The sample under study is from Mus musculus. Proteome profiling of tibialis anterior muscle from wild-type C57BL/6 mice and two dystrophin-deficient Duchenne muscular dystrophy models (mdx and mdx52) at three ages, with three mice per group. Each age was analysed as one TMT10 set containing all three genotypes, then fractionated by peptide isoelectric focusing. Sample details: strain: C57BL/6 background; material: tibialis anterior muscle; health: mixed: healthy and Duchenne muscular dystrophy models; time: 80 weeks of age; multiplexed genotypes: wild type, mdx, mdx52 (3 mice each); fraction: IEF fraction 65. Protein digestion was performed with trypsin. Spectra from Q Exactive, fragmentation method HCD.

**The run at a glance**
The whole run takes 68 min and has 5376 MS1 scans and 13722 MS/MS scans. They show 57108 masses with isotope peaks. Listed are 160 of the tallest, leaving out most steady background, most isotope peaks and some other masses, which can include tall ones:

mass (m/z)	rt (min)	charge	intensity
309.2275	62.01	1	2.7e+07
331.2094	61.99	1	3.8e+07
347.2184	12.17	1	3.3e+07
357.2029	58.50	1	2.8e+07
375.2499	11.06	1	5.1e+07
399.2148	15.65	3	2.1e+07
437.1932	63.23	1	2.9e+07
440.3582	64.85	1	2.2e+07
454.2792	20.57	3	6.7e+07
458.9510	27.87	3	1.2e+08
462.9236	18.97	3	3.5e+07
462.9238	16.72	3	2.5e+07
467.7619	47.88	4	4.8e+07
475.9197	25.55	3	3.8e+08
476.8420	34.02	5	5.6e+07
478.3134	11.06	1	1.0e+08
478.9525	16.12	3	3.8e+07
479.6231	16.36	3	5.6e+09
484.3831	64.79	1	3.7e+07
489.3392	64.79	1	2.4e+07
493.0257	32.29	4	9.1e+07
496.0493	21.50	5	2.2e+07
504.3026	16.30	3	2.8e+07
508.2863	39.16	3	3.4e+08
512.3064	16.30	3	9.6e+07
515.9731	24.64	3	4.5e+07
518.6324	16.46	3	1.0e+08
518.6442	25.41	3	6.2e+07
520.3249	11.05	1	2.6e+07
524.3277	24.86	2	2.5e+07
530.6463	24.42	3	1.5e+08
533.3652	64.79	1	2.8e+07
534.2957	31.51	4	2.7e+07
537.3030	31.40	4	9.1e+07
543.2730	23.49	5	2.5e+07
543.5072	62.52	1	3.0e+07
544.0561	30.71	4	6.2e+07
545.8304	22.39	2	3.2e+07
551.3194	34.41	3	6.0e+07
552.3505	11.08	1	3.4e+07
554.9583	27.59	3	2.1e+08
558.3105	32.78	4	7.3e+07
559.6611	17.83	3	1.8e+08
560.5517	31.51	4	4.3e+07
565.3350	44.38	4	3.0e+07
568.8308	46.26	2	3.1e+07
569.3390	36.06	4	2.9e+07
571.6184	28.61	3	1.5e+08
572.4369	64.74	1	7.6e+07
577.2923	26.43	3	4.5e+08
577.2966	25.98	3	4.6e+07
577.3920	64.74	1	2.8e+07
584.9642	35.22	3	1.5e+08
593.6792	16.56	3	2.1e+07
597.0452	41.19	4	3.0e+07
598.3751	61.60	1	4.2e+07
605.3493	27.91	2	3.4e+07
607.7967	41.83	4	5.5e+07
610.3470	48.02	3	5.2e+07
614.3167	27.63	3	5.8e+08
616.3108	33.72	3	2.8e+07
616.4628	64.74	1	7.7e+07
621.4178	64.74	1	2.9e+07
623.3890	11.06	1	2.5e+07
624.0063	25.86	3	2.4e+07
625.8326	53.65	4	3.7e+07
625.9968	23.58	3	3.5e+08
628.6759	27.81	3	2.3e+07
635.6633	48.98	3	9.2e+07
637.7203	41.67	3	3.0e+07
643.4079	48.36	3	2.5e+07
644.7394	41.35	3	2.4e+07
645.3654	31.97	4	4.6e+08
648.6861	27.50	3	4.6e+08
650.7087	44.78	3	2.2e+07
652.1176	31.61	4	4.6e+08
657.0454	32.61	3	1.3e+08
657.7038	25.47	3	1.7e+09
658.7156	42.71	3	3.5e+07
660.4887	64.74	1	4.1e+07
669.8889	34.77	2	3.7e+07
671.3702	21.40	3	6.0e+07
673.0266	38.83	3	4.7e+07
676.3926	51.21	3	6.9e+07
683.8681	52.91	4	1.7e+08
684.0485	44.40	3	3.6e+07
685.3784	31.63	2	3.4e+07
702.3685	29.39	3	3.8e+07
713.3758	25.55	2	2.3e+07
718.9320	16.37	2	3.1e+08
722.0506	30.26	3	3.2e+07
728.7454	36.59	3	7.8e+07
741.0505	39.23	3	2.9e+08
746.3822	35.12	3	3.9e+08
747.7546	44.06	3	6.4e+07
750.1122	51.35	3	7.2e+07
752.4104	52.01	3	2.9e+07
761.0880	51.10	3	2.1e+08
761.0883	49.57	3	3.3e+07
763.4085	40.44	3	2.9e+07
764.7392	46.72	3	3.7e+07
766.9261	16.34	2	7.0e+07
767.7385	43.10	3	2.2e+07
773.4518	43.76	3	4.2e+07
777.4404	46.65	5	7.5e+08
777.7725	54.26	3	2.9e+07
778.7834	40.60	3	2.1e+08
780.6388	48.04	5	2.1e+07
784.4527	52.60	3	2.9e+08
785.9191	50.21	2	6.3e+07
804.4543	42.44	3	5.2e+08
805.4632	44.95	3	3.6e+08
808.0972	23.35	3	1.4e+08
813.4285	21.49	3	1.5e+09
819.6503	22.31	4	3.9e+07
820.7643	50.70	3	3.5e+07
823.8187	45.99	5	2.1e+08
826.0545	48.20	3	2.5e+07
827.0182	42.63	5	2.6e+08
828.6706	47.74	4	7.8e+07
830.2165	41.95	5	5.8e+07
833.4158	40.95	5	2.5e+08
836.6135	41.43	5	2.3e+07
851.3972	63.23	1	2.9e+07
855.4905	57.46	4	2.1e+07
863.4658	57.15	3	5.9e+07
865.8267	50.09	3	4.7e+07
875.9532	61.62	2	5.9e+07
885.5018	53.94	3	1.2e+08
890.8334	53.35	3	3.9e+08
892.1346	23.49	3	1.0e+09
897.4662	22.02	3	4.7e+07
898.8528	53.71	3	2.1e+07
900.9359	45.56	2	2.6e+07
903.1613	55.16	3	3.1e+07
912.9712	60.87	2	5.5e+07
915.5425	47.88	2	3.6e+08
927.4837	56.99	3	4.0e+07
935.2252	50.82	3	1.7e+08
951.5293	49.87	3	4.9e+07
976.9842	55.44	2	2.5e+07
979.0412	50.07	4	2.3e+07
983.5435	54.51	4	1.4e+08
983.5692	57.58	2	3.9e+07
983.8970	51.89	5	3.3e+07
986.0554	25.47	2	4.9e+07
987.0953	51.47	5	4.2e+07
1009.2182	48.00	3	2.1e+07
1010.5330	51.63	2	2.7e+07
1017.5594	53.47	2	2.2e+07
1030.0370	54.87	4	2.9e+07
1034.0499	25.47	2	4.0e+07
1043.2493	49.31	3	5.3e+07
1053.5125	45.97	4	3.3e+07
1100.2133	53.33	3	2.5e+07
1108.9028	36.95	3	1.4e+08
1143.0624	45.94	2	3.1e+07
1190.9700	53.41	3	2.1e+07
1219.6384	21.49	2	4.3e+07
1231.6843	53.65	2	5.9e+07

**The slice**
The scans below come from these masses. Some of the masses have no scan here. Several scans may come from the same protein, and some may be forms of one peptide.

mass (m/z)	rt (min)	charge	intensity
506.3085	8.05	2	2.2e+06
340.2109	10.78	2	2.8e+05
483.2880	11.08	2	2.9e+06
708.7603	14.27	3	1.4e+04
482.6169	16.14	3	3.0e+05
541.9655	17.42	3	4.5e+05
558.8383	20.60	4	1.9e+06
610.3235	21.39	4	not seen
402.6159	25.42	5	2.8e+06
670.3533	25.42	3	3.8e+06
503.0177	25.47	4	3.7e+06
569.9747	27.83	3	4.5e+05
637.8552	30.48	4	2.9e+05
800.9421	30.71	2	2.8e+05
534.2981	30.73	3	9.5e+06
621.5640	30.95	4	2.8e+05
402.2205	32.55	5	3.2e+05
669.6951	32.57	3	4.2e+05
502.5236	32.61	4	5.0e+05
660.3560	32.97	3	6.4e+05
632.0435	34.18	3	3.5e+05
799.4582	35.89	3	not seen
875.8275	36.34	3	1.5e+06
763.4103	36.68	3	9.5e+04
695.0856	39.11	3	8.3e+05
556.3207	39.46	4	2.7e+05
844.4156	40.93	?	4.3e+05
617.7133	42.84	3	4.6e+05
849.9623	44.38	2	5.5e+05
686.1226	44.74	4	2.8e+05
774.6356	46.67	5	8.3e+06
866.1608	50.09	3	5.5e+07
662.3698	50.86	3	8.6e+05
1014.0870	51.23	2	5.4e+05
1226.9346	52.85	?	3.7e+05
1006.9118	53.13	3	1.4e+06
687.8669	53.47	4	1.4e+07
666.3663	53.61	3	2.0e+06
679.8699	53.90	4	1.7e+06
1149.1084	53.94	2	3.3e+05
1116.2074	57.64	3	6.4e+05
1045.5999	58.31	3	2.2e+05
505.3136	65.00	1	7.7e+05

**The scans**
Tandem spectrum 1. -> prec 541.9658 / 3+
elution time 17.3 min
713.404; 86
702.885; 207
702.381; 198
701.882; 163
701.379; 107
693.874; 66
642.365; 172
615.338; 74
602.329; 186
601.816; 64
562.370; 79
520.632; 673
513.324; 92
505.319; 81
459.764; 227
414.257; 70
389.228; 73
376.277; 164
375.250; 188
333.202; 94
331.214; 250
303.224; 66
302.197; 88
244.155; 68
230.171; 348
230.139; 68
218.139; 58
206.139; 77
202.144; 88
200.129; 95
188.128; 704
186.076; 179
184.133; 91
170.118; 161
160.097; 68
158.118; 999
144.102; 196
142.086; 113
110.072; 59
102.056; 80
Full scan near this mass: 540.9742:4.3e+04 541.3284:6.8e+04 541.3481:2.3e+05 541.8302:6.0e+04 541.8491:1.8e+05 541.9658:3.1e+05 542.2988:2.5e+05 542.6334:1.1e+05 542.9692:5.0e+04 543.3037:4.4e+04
Assignments: y1 +K[+229.1629] 376.277, y2 +E 505.319, y6^2 459.764, b1 +[+229.1629]-T 331.214, y2-H2O^2 244.155, b2-CH4SO 414.257, b3-CH4SO 513.324, b4-CH4SO 642.365, b5-CH4SO 713.404, a1 303.224, p-CH4SO^3 520.632, Imm-E 102.056, cleaved tag 230.171
Peptide: [+229.1629]-TM[+15.9949]VEAADREK[+229.1629]
How sure: 0.90

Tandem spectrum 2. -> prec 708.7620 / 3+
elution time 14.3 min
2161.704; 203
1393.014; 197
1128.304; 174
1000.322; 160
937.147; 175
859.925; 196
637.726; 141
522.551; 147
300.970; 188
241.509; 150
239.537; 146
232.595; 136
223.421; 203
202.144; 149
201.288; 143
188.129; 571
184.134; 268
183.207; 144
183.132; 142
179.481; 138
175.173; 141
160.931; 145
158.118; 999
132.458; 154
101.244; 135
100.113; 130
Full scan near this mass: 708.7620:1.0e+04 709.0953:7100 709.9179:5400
Assignments: no ion series assigned
Peptide: unknown

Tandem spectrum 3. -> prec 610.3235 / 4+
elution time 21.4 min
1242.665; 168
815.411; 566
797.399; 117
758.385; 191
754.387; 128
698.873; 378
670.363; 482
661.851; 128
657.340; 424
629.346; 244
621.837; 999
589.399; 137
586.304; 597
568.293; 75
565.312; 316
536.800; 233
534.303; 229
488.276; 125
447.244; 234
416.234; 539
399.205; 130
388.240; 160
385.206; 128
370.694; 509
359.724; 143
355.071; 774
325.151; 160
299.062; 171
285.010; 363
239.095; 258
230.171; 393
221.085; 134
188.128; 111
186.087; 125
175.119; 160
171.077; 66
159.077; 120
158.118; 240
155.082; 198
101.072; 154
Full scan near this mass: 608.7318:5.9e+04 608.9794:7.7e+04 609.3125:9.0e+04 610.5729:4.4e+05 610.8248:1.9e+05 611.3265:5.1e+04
Assignments: y1 +R 175.119, y3 +GK[+229.1629] 589.399, y4^2 +E 359.724, y7^2 +AGE 488.276, y8^2 +P 536.800, y9^2 +G 565.312, y10 +P[+15.9949] 1242.665, y10^2 621.837, y11^2 +P 670.363, y11^3 447.244, y12^2 +G 698.873, b2 +[+229.1629]-GE 416.234, b4 +P[+15.9949]G 586.304, b5 +A 657.340, b6 +T 758.385, b7 +G 815.411, y11-NH3^2 661.851, y13-NH3^2 754.387, b4-H2O 568.293, b7-H2O 797.399, a2 388.240, a5 629.346, internal GP 155.082, internal TG 159.077, internal P[+15.9949]G 171.077, internal QG 186.087, internal GPP[+15.9949]G 325.151, Imm-Q 101.072, cleaved tag 230.171
Peptide: [+229.1629]-GEP[+15.9949]GATGVQGPP[+15.9949]GPAGEEGK[+229.1629]R
How sure: 0.75

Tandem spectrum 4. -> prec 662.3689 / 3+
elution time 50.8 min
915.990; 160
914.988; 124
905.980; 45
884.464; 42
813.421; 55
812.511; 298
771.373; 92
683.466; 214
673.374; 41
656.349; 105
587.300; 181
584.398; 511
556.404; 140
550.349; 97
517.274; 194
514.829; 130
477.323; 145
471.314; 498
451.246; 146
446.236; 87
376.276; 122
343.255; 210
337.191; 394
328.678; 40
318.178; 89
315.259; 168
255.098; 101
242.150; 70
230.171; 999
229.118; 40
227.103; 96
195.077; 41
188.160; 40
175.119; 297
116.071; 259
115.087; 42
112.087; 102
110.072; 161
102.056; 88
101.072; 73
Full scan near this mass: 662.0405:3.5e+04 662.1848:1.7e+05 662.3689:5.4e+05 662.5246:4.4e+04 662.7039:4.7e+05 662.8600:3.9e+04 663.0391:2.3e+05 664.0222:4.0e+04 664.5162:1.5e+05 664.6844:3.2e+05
Assignments: y1 +R 175.119, y2 +E[+14.0157] 318.178, y3 +Q 446.236, y4 +A 517.274, y5 +R 673.374, y5^2 337.191, y7^2 +LD 451.246, y9^2 +E[+14.0157]E 587.300, b1 +[+229.1629]-I 343.255, b2 +Q 471.314, b3 +L 584.398, b4 +V 683.466, b5 +E 812.511, y5-NH3 656.349, y5-NH3^2 328.678, y6-NH3 771.373, y7-NH3 884.464, a1 315.259, a3 556.404, internal VE 229.118, internal QL 242.150, Imm-Q 101.072, Imm-E 102.056, Imm-R-NH3 112.087, cleaved tag 230.171
Peptide: [+229.1629]-IQLVEE[+14.0157]ELDRAQE[+14.0157]R
How sure: 0.45
Alternatives: [+229.1629]-IQLVEEE[+14.0157]LDRAQE[+14.0157]R (0.45)

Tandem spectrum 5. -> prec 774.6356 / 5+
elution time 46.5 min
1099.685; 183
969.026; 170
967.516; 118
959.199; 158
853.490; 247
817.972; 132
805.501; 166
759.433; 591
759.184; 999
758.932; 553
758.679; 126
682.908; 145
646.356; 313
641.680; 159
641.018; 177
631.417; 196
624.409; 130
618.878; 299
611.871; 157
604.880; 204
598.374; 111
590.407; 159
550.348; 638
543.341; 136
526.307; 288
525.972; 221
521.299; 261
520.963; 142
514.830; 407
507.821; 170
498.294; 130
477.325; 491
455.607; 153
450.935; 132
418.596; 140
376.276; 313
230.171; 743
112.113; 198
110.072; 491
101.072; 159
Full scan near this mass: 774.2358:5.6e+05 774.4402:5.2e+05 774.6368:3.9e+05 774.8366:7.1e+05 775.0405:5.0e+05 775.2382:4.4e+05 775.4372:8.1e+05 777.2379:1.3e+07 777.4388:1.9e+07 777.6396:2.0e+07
Assignments: no ion series assigned
Peptide: none found

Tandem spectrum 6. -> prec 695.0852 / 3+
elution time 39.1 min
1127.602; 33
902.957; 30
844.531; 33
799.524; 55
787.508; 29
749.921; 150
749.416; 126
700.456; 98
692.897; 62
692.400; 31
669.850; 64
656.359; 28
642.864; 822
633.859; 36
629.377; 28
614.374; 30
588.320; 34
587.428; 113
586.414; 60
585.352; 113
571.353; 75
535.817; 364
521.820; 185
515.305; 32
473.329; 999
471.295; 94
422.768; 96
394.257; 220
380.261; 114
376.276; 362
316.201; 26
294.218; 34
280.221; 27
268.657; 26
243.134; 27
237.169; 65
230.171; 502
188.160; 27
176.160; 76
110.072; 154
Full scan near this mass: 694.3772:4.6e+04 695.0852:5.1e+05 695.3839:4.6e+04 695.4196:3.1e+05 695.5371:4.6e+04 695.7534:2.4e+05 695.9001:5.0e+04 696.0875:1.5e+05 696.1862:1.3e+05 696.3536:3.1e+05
Assignments: y1 +K[+229.1629] 376.276, y2 +P 473.329, y2^2 237.169, y3 +L 586.414, y4 +N 700.456, y5 +V 799.524, b1 +[+229.1629]-K[+229.1629] 587.428, b1^2 294.218, b3 +AE 787.508, b3^2 394.257, b4 +G 844.531, b4^2 422.768, b5^2 +P 471.295, b6^2 +E 535.817, b7^2 +V 585.352, b8^2 +D 642.864, b9^2 +V 692.400, b10^2 +N 749.416, b8-H2O^2 633.859, cleaved tag 230.171, b10^2 M+1 749.921
Peptide: [+229.1629]-K[+229.1629]AEGPEVDVNLPK[+229.1629]
How sure: 0.99

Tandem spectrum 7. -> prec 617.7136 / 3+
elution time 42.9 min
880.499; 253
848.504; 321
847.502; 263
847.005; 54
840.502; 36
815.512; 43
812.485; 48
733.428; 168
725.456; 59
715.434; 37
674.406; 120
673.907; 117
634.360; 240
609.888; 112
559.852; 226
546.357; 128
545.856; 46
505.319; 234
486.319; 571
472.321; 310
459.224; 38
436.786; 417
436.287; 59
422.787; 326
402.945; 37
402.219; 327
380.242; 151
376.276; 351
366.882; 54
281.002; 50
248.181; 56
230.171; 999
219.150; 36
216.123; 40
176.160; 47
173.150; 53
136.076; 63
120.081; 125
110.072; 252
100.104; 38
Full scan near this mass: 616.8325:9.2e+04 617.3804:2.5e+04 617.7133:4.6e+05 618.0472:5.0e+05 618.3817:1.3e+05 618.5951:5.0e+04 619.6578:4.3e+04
Assignments: y1 +K[+229.1629] 376.276, y2 +E 505.319, y3 +E 634.360, y4 +V 733.428, y5 +F 880.499, y8^2 +K[+229.1629]LV 725.456, b2 +[+229.1629]-GD 402.219, b3^2 +K[+229.1629] 380.242, b4^2 +L 436.786, b5^2 +V 486.319, b6^2 +F 559.852, b8^2 +VE 673.907, Imm-F 120.081, cleaved tag 230.171, b8^2 M+1 674.406
Peptide: [+229.1629]-GDK[+229.1629]LVFVEEK[+229.1629]
How sure: 0.99

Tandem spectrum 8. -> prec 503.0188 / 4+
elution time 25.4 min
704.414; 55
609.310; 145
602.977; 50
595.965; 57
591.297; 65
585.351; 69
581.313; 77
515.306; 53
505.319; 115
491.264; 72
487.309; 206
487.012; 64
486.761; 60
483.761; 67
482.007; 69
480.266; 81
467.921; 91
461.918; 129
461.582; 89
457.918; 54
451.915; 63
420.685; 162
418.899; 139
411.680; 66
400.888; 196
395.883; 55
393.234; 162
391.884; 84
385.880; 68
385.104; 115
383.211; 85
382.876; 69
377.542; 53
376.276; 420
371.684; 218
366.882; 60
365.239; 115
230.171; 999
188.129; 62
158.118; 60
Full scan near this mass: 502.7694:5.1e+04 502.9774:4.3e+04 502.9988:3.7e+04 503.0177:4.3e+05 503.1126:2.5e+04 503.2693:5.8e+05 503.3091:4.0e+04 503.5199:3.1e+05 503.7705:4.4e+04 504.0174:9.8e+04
Assignments: y1 +K[+229.1629] 376.276, y4^2 +AQE[+37.9469] 371.684, b1 +[+229.1629]-Y 393.234, b2 +S 480.266, b3 +E 609.310, y5-NH3^2 420.685, b3-H2O 591.297, a1 365.239, a3 581.313, cleaved tag 230.171
Peptide: [+229.1629]-YSESVK[+229.1629]DAQEK[+229.1629] with a calcium ion in place of two protons (+37.947 Da); the site is not settled
How sure: 0.90

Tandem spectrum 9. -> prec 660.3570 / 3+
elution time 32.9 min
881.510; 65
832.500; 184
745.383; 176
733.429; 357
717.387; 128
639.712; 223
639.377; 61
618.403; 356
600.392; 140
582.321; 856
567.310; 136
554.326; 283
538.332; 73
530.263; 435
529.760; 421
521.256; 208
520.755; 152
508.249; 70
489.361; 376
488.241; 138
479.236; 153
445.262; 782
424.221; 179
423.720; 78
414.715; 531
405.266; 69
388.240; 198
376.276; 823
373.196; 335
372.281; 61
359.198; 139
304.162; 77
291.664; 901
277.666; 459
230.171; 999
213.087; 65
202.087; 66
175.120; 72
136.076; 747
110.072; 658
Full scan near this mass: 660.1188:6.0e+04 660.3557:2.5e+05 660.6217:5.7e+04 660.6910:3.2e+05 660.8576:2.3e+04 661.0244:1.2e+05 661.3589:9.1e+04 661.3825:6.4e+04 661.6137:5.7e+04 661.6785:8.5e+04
Assignments: y1 +K[+229.1629] 376.276, y2 +I 489.361, y3 +E 618.403, y4 +D 733.429, y5 +V 832.500, b2 +[+229.1629]-SA 388.240, b3 +G 445.262, b4 +H 582.321, b4^2 291.664, b5 +Y 745.383, b5^2 373.196, b6^2 +T 423.720, b7^2 +E 488.241, y3-H2O 600.392, b6-H2O^2 414.715, b7-H2O^2 479.236, b8-H2O^2 529.760, a4 554.326, a5 717.387, Imm-H 110.072, Imm-Y 136.076, cleaved tag 230.171, b8-H2O^2 M+1 530.263
Peptide: [+229.1629]-SAGHYTETAVDEIK[+229.1629]
How sure: 0.99

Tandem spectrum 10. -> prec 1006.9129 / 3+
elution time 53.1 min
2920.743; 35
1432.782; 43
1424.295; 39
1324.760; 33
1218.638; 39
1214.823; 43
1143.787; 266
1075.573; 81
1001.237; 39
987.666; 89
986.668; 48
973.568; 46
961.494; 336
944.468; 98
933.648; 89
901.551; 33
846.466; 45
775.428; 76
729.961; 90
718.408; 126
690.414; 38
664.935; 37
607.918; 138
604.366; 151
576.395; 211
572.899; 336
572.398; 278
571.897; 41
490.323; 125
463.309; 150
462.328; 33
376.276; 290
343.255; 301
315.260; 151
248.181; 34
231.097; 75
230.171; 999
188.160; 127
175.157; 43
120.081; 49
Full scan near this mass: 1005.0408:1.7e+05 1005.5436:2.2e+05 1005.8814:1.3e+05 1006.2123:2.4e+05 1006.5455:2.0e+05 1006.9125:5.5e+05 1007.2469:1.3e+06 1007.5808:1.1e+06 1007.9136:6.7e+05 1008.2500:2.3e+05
Assignments: y1 +K[+229.1629] 376.276, y2 +S 463.309, y3 +L 576.395, y4 +K[+229.1629] 933.648, y6 +PL 1143.787, y6^2 572.398, y7 +A 1214.823, y7^2 607.918, y8^2 +N 664.935, b1 +[+229.1629]-I 343.255, b2 +F 490.323, b3 +N 604.366, b4 +N 718.408, b5 +G 775.428, b6 +A 846.466, b7 +D 961.494, b10 +LSG 1218.638, b12 +IT 1432.782, b7-NH3 944.468, a1 315.260, a2 462.328, a4 690.414, p-NH3^3 1001.237, internal TE 231.097, Imm-F 120.081, cleaved tag 230.171, y6^2 M+1 572.899
Peptide: [+229.1629]-IFNNGADLSGITEENAPLK[+229.1629]LSK[+229.1629]
How sure: 0.99

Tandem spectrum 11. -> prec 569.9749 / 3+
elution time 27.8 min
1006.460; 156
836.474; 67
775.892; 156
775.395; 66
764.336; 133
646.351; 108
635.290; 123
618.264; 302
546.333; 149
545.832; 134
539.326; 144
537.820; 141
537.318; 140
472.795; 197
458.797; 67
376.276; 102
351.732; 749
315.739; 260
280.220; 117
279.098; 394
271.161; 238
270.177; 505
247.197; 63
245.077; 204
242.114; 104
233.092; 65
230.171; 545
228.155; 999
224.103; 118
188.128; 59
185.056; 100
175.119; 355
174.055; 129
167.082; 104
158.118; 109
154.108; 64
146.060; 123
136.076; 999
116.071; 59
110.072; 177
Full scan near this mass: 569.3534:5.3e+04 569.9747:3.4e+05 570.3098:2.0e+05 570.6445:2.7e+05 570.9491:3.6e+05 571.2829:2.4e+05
Assignments: y1 +R 175.119, y4 +W[+31.9898]NQ 635.290, y5 +E 764.336, y7 +LE 1006.460, b2^2 +[+229.1629]-K[+229.1629]D 351.732, b4^2 +LE 472.795, b5^2 +E 537.318, b6^2 +W[+31.9898] 646.351, y4-NH3 618.264, cleaved tag 230.171, b5^2 M+1 537.820
Peptide: [+229.1629]-K[+229.1629]DLEEW[+31.9898]NQR
How sure: 0.90

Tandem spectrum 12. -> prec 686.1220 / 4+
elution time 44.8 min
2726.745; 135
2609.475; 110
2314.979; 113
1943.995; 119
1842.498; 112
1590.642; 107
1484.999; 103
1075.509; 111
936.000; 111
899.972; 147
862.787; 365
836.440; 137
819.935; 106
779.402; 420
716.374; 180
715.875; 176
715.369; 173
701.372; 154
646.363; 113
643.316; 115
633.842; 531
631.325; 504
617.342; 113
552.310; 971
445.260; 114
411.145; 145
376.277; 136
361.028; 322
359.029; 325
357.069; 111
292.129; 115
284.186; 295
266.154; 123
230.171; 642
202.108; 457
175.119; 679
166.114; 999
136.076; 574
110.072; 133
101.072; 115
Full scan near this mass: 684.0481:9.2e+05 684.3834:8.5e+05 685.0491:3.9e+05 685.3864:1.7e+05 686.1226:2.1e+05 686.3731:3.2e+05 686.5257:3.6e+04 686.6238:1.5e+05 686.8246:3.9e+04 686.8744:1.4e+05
Assignments: y1 +R 175.119, y2^2 +R 166.114, y4^2 +AE 266.154, y13^2 819.935, b2 +[+229.1629]-SQ 445.260, b4 +AD 631.325, b6^2 +K[+229.1629]D 552.310, b7^2 +Y 633.842, b8^2 +Y 715.369, b9^2 +Q 779.402, b11^2 +LQ 899.972, y5-NH3 643.316, internal YQ 292.129, Imm-Q 101.072, Imm-Y 136.076, cleaved tag 230.171, b8^2 M+1 715.875, b8^2 M+2 716.374
Peptide: [+229.1629]-SQADK[+229.1629]DYYQLQAVLEAERR
How sure: 0.99

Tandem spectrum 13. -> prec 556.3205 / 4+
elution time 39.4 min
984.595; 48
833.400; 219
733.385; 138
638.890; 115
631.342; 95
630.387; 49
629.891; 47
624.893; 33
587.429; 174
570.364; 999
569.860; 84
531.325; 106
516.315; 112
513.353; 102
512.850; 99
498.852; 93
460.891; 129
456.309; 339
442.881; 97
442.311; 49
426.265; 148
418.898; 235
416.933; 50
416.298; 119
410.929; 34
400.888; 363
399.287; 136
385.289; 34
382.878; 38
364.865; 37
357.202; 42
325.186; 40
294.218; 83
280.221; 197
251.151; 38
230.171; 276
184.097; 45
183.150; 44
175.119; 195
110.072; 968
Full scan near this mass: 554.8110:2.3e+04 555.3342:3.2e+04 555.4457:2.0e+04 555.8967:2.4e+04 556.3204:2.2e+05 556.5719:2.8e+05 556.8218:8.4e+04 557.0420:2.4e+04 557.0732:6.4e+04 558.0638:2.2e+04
Assignments: y1 +R 175.119, y3 +K[+100.0160]L 516.315, y4 +D 631.342, y6 +SD 833.400, b1 +[+229.1629]-K[+229.1629] 587.429, b1^2 294.218, b3^2 +PL 399.287, b4^2 +N 456.309, b5^2 +I 512.850, b6^2 +D 570.364, b7^2 +H 638.890, b7^3 426.265, b7-H2O^2 629.891, b7-NH3^2 630.387, internal HL 251.151, internal PLN 325.186, Imm-H 110.072, cleaved tag 230.171, b5^2 M+1 513.353
Peptide: [+229.1629]-K[+229.1629]PLNIDHLSDDK[+100.0160]LR
How sure: 0.85

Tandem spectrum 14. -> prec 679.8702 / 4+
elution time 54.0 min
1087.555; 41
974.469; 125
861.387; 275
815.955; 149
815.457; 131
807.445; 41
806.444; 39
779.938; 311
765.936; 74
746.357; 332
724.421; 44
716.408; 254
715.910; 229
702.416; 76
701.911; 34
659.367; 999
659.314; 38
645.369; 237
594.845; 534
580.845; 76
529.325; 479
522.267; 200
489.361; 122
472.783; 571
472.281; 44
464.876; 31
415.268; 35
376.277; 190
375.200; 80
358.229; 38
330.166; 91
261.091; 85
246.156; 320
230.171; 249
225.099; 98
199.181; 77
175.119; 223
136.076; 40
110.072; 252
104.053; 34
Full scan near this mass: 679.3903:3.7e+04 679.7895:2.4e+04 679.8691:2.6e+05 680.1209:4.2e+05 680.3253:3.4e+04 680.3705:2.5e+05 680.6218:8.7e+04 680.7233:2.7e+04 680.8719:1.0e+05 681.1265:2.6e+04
Assignments: y1 +R 175.119, y2 +A 246.156, y3 +E 375.200, y4 +F 522.267, y5^2 +H 330.166, y6 +S 746.357, y7 +D 861.387, y8 +I 974.469, y9 +L 1087.555, b1 +[+229.1629]-Q 358.229, b3^2 +NK[+229.1629] 415.268, b4^2 +D 472.783, b5^2 +L 529.325, b6^2 +M 594.845, b7^2 +E 659.367, b8^2 +L 715.910, b9^2 +Q 779.938, b10^2 +A 815.457, b10-H2O^2 806.444, internal SH 225.099, internal ME 261.091, Imm-M 104.053, Imm-H 110.072, cleaved tag 230.171, b8^2 M+1 716.408, b10^2 M+1 815.955
Peptide: [+229.1629]-QNK[+229.1629]DLMELQALIDSHFEAR
How sure: 0.99

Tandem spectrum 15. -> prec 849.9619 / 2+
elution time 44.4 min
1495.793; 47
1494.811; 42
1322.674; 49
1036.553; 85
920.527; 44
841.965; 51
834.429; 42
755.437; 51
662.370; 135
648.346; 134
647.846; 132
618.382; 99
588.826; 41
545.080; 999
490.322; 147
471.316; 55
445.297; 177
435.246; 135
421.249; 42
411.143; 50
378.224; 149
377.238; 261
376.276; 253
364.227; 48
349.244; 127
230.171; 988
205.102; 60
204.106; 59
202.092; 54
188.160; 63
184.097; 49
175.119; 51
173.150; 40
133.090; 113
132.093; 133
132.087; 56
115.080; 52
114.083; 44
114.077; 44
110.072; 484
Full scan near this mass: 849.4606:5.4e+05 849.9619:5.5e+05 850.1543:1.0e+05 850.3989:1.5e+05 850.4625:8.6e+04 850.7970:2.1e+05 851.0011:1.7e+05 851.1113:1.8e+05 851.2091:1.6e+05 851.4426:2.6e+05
Assignments: y1 +K[+229.1629] 376.276, y10 1322.674, b1 +[+229.1629]-F 377.238, b2 +I 490.322, b4 +GD 662.370, a1 349.244, cleaved tag 230.171
Peptide: [+229.1629]-FIGDYEPNTGK[+229.1629]
How sure: 0.90

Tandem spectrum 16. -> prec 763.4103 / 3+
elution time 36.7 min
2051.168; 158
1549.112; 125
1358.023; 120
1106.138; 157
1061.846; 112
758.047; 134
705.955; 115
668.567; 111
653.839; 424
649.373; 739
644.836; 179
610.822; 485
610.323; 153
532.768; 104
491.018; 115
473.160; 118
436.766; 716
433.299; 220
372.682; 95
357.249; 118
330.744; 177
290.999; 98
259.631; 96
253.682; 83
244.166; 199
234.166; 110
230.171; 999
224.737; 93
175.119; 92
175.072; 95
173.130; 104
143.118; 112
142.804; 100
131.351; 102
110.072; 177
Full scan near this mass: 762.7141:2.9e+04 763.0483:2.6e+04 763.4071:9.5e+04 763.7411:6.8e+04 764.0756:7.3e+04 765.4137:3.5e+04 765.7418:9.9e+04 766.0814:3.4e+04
Assignments: no ion series assigned
Peptide: none found

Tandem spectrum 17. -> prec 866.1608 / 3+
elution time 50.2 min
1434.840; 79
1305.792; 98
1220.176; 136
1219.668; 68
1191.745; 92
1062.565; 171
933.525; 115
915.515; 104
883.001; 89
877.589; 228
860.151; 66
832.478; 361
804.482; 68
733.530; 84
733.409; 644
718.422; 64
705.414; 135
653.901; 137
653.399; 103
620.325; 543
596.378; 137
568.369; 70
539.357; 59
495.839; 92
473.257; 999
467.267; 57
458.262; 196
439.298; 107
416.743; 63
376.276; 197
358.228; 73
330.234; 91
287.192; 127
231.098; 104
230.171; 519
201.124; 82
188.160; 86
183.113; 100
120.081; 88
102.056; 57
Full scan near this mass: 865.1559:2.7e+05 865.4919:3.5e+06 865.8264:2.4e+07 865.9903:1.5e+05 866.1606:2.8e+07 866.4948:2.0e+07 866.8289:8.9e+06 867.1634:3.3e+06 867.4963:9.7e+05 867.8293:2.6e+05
Assignments: y1 +K[+229.1629] 376.276, y2 +K[+229.1629] 733.530, y5^2 +ASV 495.839, y6^2 +S 539.357, b2 +[+229.1629]-NE 473.257, p-H2O^3 860.151, Imm-E 102.056, cleaved tag 230.171
Peptide: [+229.1629]-NEK[+229.1629]SEEEQSSASVK[+229.1629]K[+229.1629]
How sure: 0.90

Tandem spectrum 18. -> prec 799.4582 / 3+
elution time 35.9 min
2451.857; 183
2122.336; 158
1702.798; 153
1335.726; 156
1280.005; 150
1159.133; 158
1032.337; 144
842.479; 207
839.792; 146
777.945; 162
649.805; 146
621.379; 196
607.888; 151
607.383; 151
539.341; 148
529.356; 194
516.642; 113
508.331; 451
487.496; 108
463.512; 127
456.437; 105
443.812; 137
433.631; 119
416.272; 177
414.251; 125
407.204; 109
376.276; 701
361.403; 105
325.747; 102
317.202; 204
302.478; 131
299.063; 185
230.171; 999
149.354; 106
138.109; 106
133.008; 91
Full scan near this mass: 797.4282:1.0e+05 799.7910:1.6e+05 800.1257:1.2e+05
Assignments: y1 +K[+229.1629] 376.276, y2 +Y 539.341, y5 +TTT 842.479, b1 +[+229.1629]-S 317.202, b2 +V 416.272, b3 +L 529.356, b4^2 +K[+229.1629] 443.812, b5^2 +E 508.331, b7^2 +PE 621.379, b10^2 +PTD 777.945, cleaved tag 230.171
Peptide: [+229.1629]-SVLK[+229.1629]EPEPTDTTTYK[+229.1629]
How sure: 0.99

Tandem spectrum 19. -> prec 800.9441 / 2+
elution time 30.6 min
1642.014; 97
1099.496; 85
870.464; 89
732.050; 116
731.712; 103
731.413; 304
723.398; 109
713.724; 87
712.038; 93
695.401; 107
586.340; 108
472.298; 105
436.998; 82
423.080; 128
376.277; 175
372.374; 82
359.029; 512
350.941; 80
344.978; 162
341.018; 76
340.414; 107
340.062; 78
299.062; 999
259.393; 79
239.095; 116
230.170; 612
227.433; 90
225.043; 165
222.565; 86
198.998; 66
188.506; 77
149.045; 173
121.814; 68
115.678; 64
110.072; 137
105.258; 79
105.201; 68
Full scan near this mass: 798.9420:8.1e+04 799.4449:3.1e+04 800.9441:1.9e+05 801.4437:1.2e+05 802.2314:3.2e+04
Assignments: y1 +K[+229.1629] 376.277, y4 +PEE 731.413, b2 +[+229.1629]-EL 472.298, b3 +N 586.340, b4 +H 723.398, b5 +F 870.464, a4 695.401, Imm-H 110.072, cleaved tag 230.170
Peptide: [+229.1629]-ELNHFPEEK[+229.1629]
How sure: 0.99

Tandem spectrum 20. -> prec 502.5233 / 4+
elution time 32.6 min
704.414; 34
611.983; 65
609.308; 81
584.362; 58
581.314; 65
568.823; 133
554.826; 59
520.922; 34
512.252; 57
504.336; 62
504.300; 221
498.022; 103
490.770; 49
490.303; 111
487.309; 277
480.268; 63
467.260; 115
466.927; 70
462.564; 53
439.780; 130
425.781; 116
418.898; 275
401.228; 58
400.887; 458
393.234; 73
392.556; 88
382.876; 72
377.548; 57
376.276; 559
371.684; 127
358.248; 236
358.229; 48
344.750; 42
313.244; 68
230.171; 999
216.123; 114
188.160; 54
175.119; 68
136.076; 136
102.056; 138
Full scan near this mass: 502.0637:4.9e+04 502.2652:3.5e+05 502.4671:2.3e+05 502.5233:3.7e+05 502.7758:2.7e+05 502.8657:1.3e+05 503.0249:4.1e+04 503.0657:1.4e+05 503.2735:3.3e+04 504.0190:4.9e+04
Assignments: y1 +K[+229.1629] 376.276, y4^2 +AQE[+37.9469] 371.684, y8^3 466.927, b1 +[+229.1629]-Y 393.234, b2 +S 480.268, b3 +E 609.308, a3 581.314, p-H2O^4 498.022, Imm-E 102.056, Imm-Y 136.076, cleaved tag 230.171, y8^3 M+1 467.260
Peptide: [+229.1629]-YSEALK[+229.1629]DAQEK[+229.1629] with a calcium ion in place of two protons (+37.947 Da); the site is not settled
How sure: 0.85

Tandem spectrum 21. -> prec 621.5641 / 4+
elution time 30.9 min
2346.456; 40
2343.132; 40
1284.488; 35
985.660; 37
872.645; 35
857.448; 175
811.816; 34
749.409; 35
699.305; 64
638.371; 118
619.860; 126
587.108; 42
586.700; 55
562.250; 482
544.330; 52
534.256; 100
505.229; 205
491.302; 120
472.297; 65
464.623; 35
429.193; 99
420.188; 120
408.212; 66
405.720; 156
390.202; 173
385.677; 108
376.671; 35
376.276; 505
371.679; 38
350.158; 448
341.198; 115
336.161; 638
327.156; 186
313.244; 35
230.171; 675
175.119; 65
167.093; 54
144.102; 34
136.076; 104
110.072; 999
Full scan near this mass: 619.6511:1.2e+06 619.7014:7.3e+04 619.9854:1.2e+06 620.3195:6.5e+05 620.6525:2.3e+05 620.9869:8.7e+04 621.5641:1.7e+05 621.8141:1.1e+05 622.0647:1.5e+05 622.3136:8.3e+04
Assignments: y1 +K[+229.1629] 376.276, y2 +D 491.302, y3 +F 638.371, y6^2 +K[+229.1629]NE 619.860, y8^2 +C[+57.0215]V 749.409, y10^2 +SE 857.448, b1 +[+229.1629]-C[+57.0215] 390.202, b2 +N[+0.9840] 505.229, b3 +G 562.250, b4 +H 699.305, b4^2 350.158, b5^2 +A 385.677, b6^2 +S 429.193, b5-H2O^2 376.671, b6-H2O^2 420.188, a3 534.256, Imm-H 110.072, cleaved tag 230.171
Peptide: [+229.1629]-C[+57.0215]N[+0.9840]GHASEC[+57.0215]VK[+229.1629]NEFDK[+229.1629]
How sure: 0.99

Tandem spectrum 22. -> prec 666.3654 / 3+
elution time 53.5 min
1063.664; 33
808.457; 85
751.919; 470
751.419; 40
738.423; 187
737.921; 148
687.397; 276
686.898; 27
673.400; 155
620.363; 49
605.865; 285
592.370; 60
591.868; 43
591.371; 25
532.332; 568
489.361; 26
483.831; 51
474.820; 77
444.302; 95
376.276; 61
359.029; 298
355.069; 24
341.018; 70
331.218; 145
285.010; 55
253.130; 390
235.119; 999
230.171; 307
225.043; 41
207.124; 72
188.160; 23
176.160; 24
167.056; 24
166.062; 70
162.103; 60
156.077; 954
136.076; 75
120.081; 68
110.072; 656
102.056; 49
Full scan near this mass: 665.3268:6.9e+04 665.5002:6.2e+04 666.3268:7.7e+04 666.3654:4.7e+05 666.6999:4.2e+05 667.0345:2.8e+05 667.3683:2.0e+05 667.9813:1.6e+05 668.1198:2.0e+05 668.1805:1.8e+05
Assignments: y1 +H 156.077, y2 +P 253.130, b1 +[+229.1629]-T 331.218, b2 +I 444.302, b3 +F 591.371, b4^2 +K[+229.1629] 474.820, b5 +D 1063.664, b5^2 532.332, b6^2 +F 605.865, b7^2 +Y 687.397, b8^2 +E 751.919, b9^2 +L 808.457, y2-H2O 235.119, internal FK[+229.1629]D 620.363, Imm-E 102.056, Imm-H 110.072, Imm-F 120.081, Imm-Y 136.076, cleaved tag 230.171
Peptide: [+229.1629]-TIFK[+229.1629]DFYELEPH
How sure: 0.99

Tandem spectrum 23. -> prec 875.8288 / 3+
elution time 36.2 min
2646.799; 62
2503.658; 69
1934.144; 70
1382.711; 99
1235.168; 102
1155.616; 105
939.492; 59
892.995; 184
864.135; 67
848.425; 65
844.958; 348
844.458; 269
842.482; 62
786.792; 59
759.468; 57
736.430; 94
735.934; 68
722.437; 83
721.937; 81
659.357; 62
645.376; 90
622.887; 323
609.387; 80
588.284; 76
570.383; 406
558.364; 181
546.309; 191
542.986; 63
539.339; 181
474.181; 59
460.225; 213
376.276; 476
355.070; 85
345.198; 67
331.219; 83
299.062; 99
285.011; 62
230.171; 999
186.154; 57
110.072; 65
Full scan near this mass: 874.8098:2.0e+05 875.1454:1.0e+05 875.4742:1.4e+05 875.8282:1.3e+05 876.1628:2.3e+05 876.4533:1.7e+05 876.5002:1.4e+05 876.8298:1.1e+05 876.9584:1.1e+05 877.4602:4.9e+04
Compared with scan 18, the neutral mass is about 229.11 Da heavier. Shared peaks include that scan's y1, y2 and y5. Moved by the same mass, divided by the ion's charge: that scan's b1 to 546.309 (b3 here), b2 to 645.376 (b4 here), b4^2 to 558.364 (b6^2 here), b5^2 to 622.887 (b7^2 here), b7^2 to 735.934 (b9^2 here).
Assignments: y1 +K[+229.1629] 376.276, y2 +Y 539.339, y5 +TTT 842.482, y8 +PTD 1155.616, b1 +[+229.1629]-T 331.219, b3 +QS 546.309, b4 +V 645.376, b6^2 +LK[+229.1629] 558.364, b7^2 +E 622.887, b9^2 +PE 735.934, y6-H2O 939.492, cleaved tag 230.171, b9^2 M+1 736.430
Peptide: [+229.1629]-TQSVLK[+229.1629]EPEPTDTTTYK[+229.1629]
How sure: 0.99

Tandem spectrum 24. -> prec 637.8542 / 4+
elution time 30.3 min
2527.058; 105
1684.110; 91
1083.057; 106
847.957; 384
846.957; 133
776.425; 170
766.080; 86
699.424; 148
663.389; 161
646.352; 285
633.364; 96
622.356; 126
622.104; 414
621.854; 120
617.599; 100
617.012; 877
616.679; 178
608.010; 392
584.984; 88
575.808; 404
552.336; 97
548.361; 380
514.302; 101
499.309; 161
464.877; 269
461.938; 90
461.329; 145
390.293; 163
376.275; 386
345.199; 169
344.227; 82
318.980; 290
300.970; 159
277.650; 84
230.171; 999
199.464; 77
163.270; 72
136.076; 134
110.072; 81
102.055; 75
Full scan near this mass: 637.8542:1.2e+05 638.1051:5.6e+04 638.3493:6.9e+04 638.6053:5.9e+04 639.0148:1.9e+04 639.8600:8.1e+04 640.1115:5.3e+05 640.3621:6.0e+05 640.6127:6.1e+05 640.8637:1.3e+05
Assignments: no ion series assigned
Peptide: no peptide assigned

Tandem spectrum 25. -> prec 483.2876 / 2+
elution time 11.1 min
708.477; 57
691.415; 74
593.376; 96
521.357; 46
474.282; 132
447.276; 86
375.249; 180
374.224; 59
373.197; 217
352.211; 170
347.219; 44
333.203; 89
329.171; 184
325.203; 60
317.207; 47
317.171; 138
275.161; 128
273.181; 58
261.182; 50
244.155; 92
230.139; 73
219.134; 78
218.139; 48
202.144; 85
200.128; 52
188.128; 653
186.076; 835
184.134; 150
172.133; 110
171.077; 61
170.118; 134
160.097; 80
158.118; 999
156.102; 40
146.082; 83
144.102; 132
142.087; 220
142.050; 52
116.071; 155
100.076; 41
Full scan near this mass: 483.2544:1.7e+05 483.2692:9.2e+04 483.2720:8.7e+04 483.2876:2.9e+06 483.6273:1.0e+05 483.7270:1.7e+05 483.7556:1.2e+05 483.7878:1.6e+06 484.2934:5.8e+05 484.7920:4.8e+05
Assignments: no ion series assigned
Peptide: unidentified

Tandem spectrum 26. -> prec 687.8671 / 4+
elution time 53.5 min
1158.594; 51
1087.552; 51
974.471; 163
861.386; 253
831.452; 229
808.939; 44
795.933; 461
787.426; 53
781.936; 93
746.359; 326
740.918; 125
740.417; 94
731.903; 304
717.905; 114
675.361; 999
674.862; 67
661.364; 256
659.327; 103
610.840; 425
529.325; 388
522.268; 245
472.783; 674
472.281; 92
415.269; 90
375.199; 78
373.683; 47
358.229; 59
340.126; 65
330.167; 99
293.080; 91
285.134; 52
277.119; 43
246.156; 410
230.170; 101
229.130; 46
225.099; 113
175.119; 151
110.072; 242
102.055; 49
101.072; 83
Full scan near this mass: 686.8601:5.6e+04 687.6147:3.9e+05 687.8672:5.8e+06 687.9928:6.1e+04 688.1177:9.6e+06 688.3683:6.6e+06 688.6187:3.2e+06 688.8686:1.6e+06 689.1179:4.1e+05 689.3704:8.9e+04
Compared with scan 14, this peptide measures about 31.99 Da heavier. The peaks in common include that scan's y2, y3, y4, y5^2, y6, y7, y8 and y9. Shifted by that mass, divided by the ion's charge: that scan's b6^2 to 610.840, b7^2 to 675.361, b8^2 to 731.903, b9^2 to 795.933, b10^2 to 831.452.
Assignments: y1 +R 175.119, y2 +A 246.156, y3 +E 375.199, y4 +F 522.268, y5 +H 659.327, y5^2 330.167, y6 +S 746.359, y6^2 373.683, y7 +D 861.386, y8 +I 974.471, y9 +L 1087.552, y10 +A 1158.594, b1 +[+229.1629]-Q 358.229, b3^2 +NK[+229.1629] 415.269, b4^2 +D 472.783, b5^2 +L 529.325, b6^2 +M[+31.9898] 610.840, b7^2 +E 675.361, b8^2 +L 731.903, b9^2 +Q 795.933, b10^2 +A 831.452, y2-NH3 229.130, b9-NH3^2 787.426, internal SH 225.099, internal FE 277.119, internal HF 285.134, internal M[+31.9898]E 293.080, internal DSH 340.126, Imm-Q 101.072, Imm-E 102.055, Imm-H 110.072, cleaved tag 230.170
Peptide: [+229.1629]-QNK[+229.1629]DLM[+31.9898]ELQALIDSHFEAR
How sure: 0.90

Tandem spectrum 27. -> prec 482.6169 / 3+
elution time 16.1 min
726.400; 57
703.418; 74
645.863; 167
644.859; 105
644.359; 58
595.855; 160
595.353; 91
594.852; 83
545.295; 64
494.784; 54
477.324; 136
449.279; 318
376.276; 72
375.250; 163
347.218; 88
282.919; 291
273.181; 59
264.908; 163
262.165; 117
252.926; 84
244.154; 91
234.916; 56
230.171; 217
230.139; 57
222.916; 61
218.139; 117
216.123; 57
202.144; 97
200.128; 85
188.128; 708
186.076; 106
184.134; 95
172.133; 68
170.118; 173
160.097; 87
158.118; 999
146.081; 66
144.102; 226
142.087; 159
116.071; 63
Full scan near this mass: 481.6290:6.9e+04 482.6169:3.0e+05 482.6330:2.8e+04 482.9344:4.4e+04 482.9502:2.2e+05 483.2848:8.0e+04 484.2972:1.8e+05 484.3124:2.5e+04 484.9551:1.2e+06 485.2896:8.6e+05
Assignments: y1 +K[+229.1629] 376.276, y2 +T 477.324, y4 +PE 703.418, y6^2 +ER 494.784, b3-NH3 726.400, cleaved tag 230.171
Peptide: [+229.1629]-K[+100.0160]ERPETK[+229.1629]
How sure: 0.40

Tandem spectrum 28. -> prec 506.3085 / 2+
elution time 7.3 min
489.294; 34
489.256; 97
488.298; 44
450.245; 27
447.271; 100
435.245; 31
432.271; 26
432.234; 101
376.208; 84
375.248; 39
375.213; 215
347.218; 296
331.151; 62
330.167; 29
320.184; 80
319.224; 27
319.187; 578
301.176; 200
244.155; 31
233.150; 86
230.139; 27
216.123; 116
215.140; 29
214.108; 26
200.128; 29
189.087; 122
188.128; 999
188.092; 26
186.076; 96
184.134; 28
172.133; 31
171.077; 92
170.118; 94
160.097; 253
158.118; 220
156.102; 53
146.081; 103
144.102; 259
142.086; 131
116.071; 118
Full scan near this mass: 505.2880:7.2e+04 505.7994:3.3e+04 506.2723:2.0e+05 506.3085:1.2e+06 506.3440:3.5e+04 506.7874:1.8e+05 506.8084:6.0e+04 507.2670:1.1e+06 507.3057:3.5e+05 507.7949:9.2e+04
Assignments: no ion series assigned
Peptide: not identified

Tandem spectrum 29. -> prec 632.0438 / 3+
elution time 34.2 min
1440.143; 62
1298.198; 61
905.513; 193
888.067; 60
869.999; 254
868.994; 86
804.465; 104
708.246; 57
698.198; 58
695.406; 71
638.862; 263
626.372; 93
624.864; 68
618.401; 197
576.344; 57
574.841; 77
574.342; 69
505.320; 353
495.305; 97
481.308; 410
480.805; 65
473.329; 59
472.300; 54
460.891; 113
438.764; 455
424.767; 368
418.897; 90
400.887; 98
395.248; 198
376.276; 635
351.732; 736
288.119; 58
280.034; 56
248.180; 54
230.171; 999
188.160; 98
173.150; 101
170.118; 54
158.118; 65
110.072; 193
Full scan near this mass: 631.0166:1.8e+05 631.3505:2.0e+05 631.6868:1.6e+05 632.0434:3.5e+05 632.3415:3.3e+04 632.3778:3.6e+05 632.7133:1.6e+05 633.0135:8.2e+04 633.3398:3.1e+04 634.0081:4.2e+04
Assignments: y1 +K[+229.1629] 376.276, y2 +E 505.320, y3 +L 618.401, y5 +GE 804.465, y6 +T 905.513, b2^2 +[+229.1629]-K[+229.1629]D 351.732, b3^2 +S 395.248, b4^2 +S 438.764, b5^2 +I 495.305, b7^2 +TG 574.342, b8^2 +E 638.862, b9^2 +L 695.406, p-NH3^3 626.372, internal TGE 288.119, cleaved tag 230.171, b7^2 M+1 574.841
Peptide: [+229.1629]-K[+229.1629]DSSITGELEK[+229.1629]
How sure: 0.99

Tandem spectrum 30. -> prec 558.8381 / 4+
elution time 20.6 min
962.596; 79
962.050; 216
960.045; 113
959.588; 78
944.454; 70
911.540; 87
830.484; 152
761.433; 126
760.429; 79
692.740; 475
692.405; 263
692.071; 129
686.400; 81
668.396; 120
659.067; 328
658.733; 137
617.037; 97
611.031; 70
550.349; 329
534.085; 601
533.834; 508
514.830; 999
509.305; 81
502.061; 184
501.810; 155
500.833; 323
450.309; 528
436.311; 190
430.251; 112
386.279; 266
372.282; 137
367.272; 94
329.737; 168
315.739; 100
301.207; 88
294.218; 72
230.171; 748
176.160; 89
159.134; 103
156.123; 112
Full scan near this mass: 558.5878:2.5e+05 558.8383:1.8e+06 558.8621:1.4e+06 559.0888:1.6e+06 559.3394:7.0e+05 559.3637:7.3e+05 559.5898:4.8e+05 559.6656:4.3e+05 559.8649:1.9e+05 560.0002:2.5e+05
Assignments: y4 830.484, b1 +[+229.1629]-A 301.207, b2 +E 430.251, cleaved tag 230.171
Peptide: [+229.1629]-AEK[+229.1629]EEK[+229.1629]PEK[+100.0160]K[+229.1629]
How sure: 0.35

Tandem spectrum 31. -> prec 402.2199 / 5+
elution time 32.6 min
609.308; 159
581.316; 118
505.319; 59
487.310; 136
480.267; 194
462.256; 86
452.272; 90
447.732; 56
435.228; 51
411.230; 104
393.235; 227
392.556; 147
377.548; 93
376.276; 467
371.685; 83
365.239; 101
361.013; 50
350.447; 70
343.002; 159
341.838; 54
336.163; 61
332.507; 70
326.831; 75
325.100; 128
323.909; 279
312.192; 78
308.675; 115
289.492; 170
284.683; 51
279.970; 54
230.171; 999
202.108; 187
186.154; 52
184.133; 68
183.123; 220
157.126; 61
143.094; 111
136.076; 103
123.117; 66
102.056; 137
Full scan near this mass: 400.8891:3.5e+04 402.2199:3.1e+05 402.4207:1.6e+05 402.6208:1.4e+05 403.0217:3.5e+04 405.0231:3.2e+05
Same neutral mass as scan 20, at another charge and at about the same time. Recurring here: scan 20's b1, b2, b3, y1 and y4^2.
Assignments: y1 +K[+229.1629] 376.276, y3^2 +QE[+37.9469] 336.163, y4^2 +A 371.685, b1 +[+229.1629]-Y 393.235, b2 +S 480.267, b3 +E 609.308, b2-H2O 462.256, a1 365.239, a2 452.272, a3 581.316, Imm-E 102.056, Imm-Y 136.076, cleaved tag 230.171
Peptide: [+229.1629]-YSEALK[+229.1629]DAQEK[+229.1629] with a calcium ion in place of two protons (+37.947 Da); the site is not settled
How sure: 0.90

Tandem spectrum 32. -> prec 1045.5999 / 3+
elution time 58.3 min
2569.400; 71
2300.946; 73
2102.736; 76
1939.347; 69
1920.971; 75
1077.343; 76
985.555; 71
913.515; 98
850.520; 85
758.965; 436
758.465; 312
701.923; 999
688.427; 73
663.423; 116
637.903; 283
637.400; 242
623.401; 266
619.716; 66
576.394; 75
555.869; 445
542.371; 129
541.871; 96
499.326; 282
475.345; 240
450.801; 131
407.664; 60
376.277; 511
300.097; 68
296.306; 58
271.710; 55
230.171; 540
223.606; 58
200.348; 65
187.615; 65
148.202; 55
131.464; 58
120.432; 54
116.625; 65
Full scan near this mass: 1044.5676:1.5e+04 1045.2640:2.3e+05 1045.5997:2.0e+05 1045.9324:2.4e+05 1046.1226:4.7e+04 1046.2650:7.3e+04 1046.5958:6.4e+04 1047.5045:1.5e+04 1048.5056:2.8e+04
Assignments: y1 +K[+229.1629] 376.277, y2 +V 475.345, y3 +T 576.394, y4 +S 663.423, y6 +YS 913.515, b4^2 450.801, b5^2 +P 499.326, b6^2 +L 555.869, b7^2 +Y 637.400, b8^2 +E 701.923, b9^2 +L 758.465, cleaved tag 230.171, b7^2 M+1 637.903, b9^2 M+1 758.965
Peptide: [+229.1629]-IK[+229.1629]AEPLYELVTATDFAYSSTVK[+229.1629] as its M+1 isotope
How sure: 0.99

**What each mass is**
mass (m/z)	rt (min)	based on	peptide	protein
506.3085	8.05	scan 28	unassigned	-
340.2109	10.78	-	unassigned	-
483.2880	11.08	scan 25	unassigned	-
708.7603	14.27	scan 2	unassigned	-
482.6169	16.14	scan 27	[+229.1629]-K[+100.0160]ERPETK[+229.1629] (only a guess)	Trdn, if the peptide is right
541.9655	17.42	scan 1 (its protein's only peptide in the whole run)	[+229.1629]-TM[+15.9949]VEAADREK[+229.1629]	Clip1 (rests on one peptide)
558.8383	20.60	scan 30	[+229.1629]-AEK[+229.1629]EEK[+229.1629]PEK[+100.0160]K[+229.1629] (only a guess)	Trdn, if the peptide is right
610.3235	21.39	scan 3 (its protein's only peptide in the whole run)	[+229.1629]-GEP[+15.9949]GATGVQGPP[+15.9949]GPAGEEGK[+229.1629]R (uncertain)	Col1a1, if the peptide is right (rests on one peptide)
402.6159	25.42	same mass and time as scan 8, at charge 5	[+229.1629]-YSESVK[+229.1629]DAQEK[+229.1629] + a calcium ion in place of two protons (+37.947 Da) (site open)	Tpm2
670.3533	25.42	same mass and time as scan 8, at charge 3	[+229.1629]-YSESVK[+229.1629]DAQEK[+229.1629] with a calcium ion in place of two protons (+37.947 Da) (unlocalised)	Tpm2
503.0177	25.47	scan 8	[+229.1629]-YSESVK[+229.1629]DAQEK[+229.1629], carrying a calcium ion in place of two protons (+37.947 Da) at an undetermined site	Tpm2
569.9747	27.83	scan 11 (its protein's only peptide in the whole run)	[+229.1629]-K[+229.1629]DLEEW[+31.9898]NQR	Cltb (rests on one peptide)
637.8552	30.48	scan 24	unassigned	-
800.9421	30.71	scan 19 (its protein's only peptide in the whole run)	[+229.1629]-ELNHFPEEK[+229.1629]	Fech (rests on one peptide)
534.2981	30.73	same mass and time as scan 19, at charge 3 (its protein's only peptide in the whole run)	[+229.1629]-ELNHFPEEK[+229.1629]	Fech (rests on one peptide)
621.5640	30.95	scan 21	[+229.1629]-C[+57.0215]N[+0.9840]GHASEC[+57.0215]VK[+229.1629]NEFDK[+229.1629]	Lamc1
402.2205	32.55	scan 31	[+229.1629]-YSEALK[+229.1629]DAQEK[+229.1629] + a calcium ion in place of two protons (+37.947 Da) (site open)	Tpm1 (or a close relative)
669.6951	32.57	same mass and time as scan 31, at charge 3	[+229.1629]-YSEALK[+229.1629]DAQEK[+229.1629] with a calcium ion in place of two protons (+37.947 Da) (unlocalised)	Tpm1 (or a close relative)
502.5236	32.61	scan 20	[+229.1629]-YSEALK[+229.1629]DAQEK[+229.1629] and a calcium ion in place of two protons (+37.947 Da), position not fixed by the fragments	Tpm1 (or a close relative)
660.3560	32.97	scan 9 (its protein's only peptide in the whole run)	[+229.1629]-SAGHYTETAVDEIK[+229.1629]	Srpk3 (rests on one peptide)
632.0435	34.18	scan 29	[+229.1629]-K[+229.1629]DSSITGELEK[+229.1629]	Myh11
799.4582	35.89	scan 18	[+229.1629]-SVLK[+229.1629]EPEPTDTTTYK[+229.1629]	Ndufv3
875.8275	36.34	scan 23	[+229.1629]-TQSVLK[+229.1629]EPEPTDTTTYK[+229.1629]	Ndufv3
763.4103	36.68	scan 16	unassigned	-
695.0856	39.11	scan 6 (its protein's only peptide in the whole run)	[+229.1629]-K[+229.1629]AEGPEVDVNLPK[+229.1629]	Ahnak (rests on one peptide)
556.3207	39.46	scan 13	[+229.1629]-K[+229.1629]PLNIDHLSDDK[+100.0160]LR	Tnnt3
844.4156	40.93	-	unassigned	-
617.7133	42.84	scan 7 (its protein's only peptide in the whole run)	[+229.1629]-GDK[+229.1629]LVFVEEK[+229.1629]	Senp8 (rests on one peptide)
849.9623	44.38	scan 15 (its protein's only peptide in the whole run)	[+229.1629]-FIGDYEPNTGK[+229.1629]	Rasl11a (rests on one peptide)
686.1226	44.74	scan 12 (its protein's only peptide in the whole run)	[+229.1629]-SQADK[+229.1629]DYYQLQAVLEAERR	Rock1 (rests on one peptide)
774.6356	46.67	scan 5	unassigned	-
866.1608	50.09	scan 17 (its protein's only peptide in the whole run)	[+229.1629]-NEK[+229.1629]SEEEQSSASVK[+229.1629]K[+229.1629]	Hnrnpc (rests on one peptide)
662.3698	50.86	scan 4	[+229.1629]-IQLVEE[+14.0157]ELDRAQE[+14.0157]R (site uncertain)	Tpm2 (or a close relative)
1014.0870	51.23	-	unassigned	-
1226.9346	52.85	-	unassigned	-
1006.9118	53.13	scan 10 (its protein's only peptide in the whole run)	[+229.1629]-IFNNGADLSGITEENAPLK[+229.1629]LSK[+229.1629]	Serpina1b (or a close relative) (rests on one peptide)
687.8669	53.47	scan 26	[+229.1629]-QNK[+229.1629]DLM[+31.9898]ELQALIDSHFEAR	Tnnt3
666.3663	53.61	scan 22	[+229.1629]-TIFK[+229.1629]DFYELEPH	Pygm
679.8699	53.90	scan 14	[+229.1629]-QNK[+229.1629]DLMELQALIDSHFEAR	Tnnt3
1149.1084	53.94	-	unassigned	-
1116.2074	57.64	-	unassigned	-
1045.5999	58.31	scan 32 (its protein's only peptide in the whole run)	[+229.1629]-IK[+229.1629]AEPLYELVTATDFAYSSTVK[+229.1629] as its M+1 isotope	C8b (rests on one peptide)
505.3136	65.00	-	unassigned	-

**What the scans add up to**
- Scans 4 and 8: 2 peptides of Tropomyosin beta chain (Tpm2, P58774). These scans cover residues 60-70 and 92-105 of its 284 residues. 1 of the peptides could also come from a close relative.
- Scans 13, 14 and 26: 2 peptides of Troponin T, fast skeletal muscle (Tnnt3, Q9QZ47). These scans cover residues 78-96 and 198-211 of its 272 residues.
- Scans 18 and 23: 2 peptides of NADH dehydrogenase [ubiquinone] flavoprotein 3, mitochondrial (Ndufv3, Q8BK30). These scans cover residues 52-68 of its 104 residues.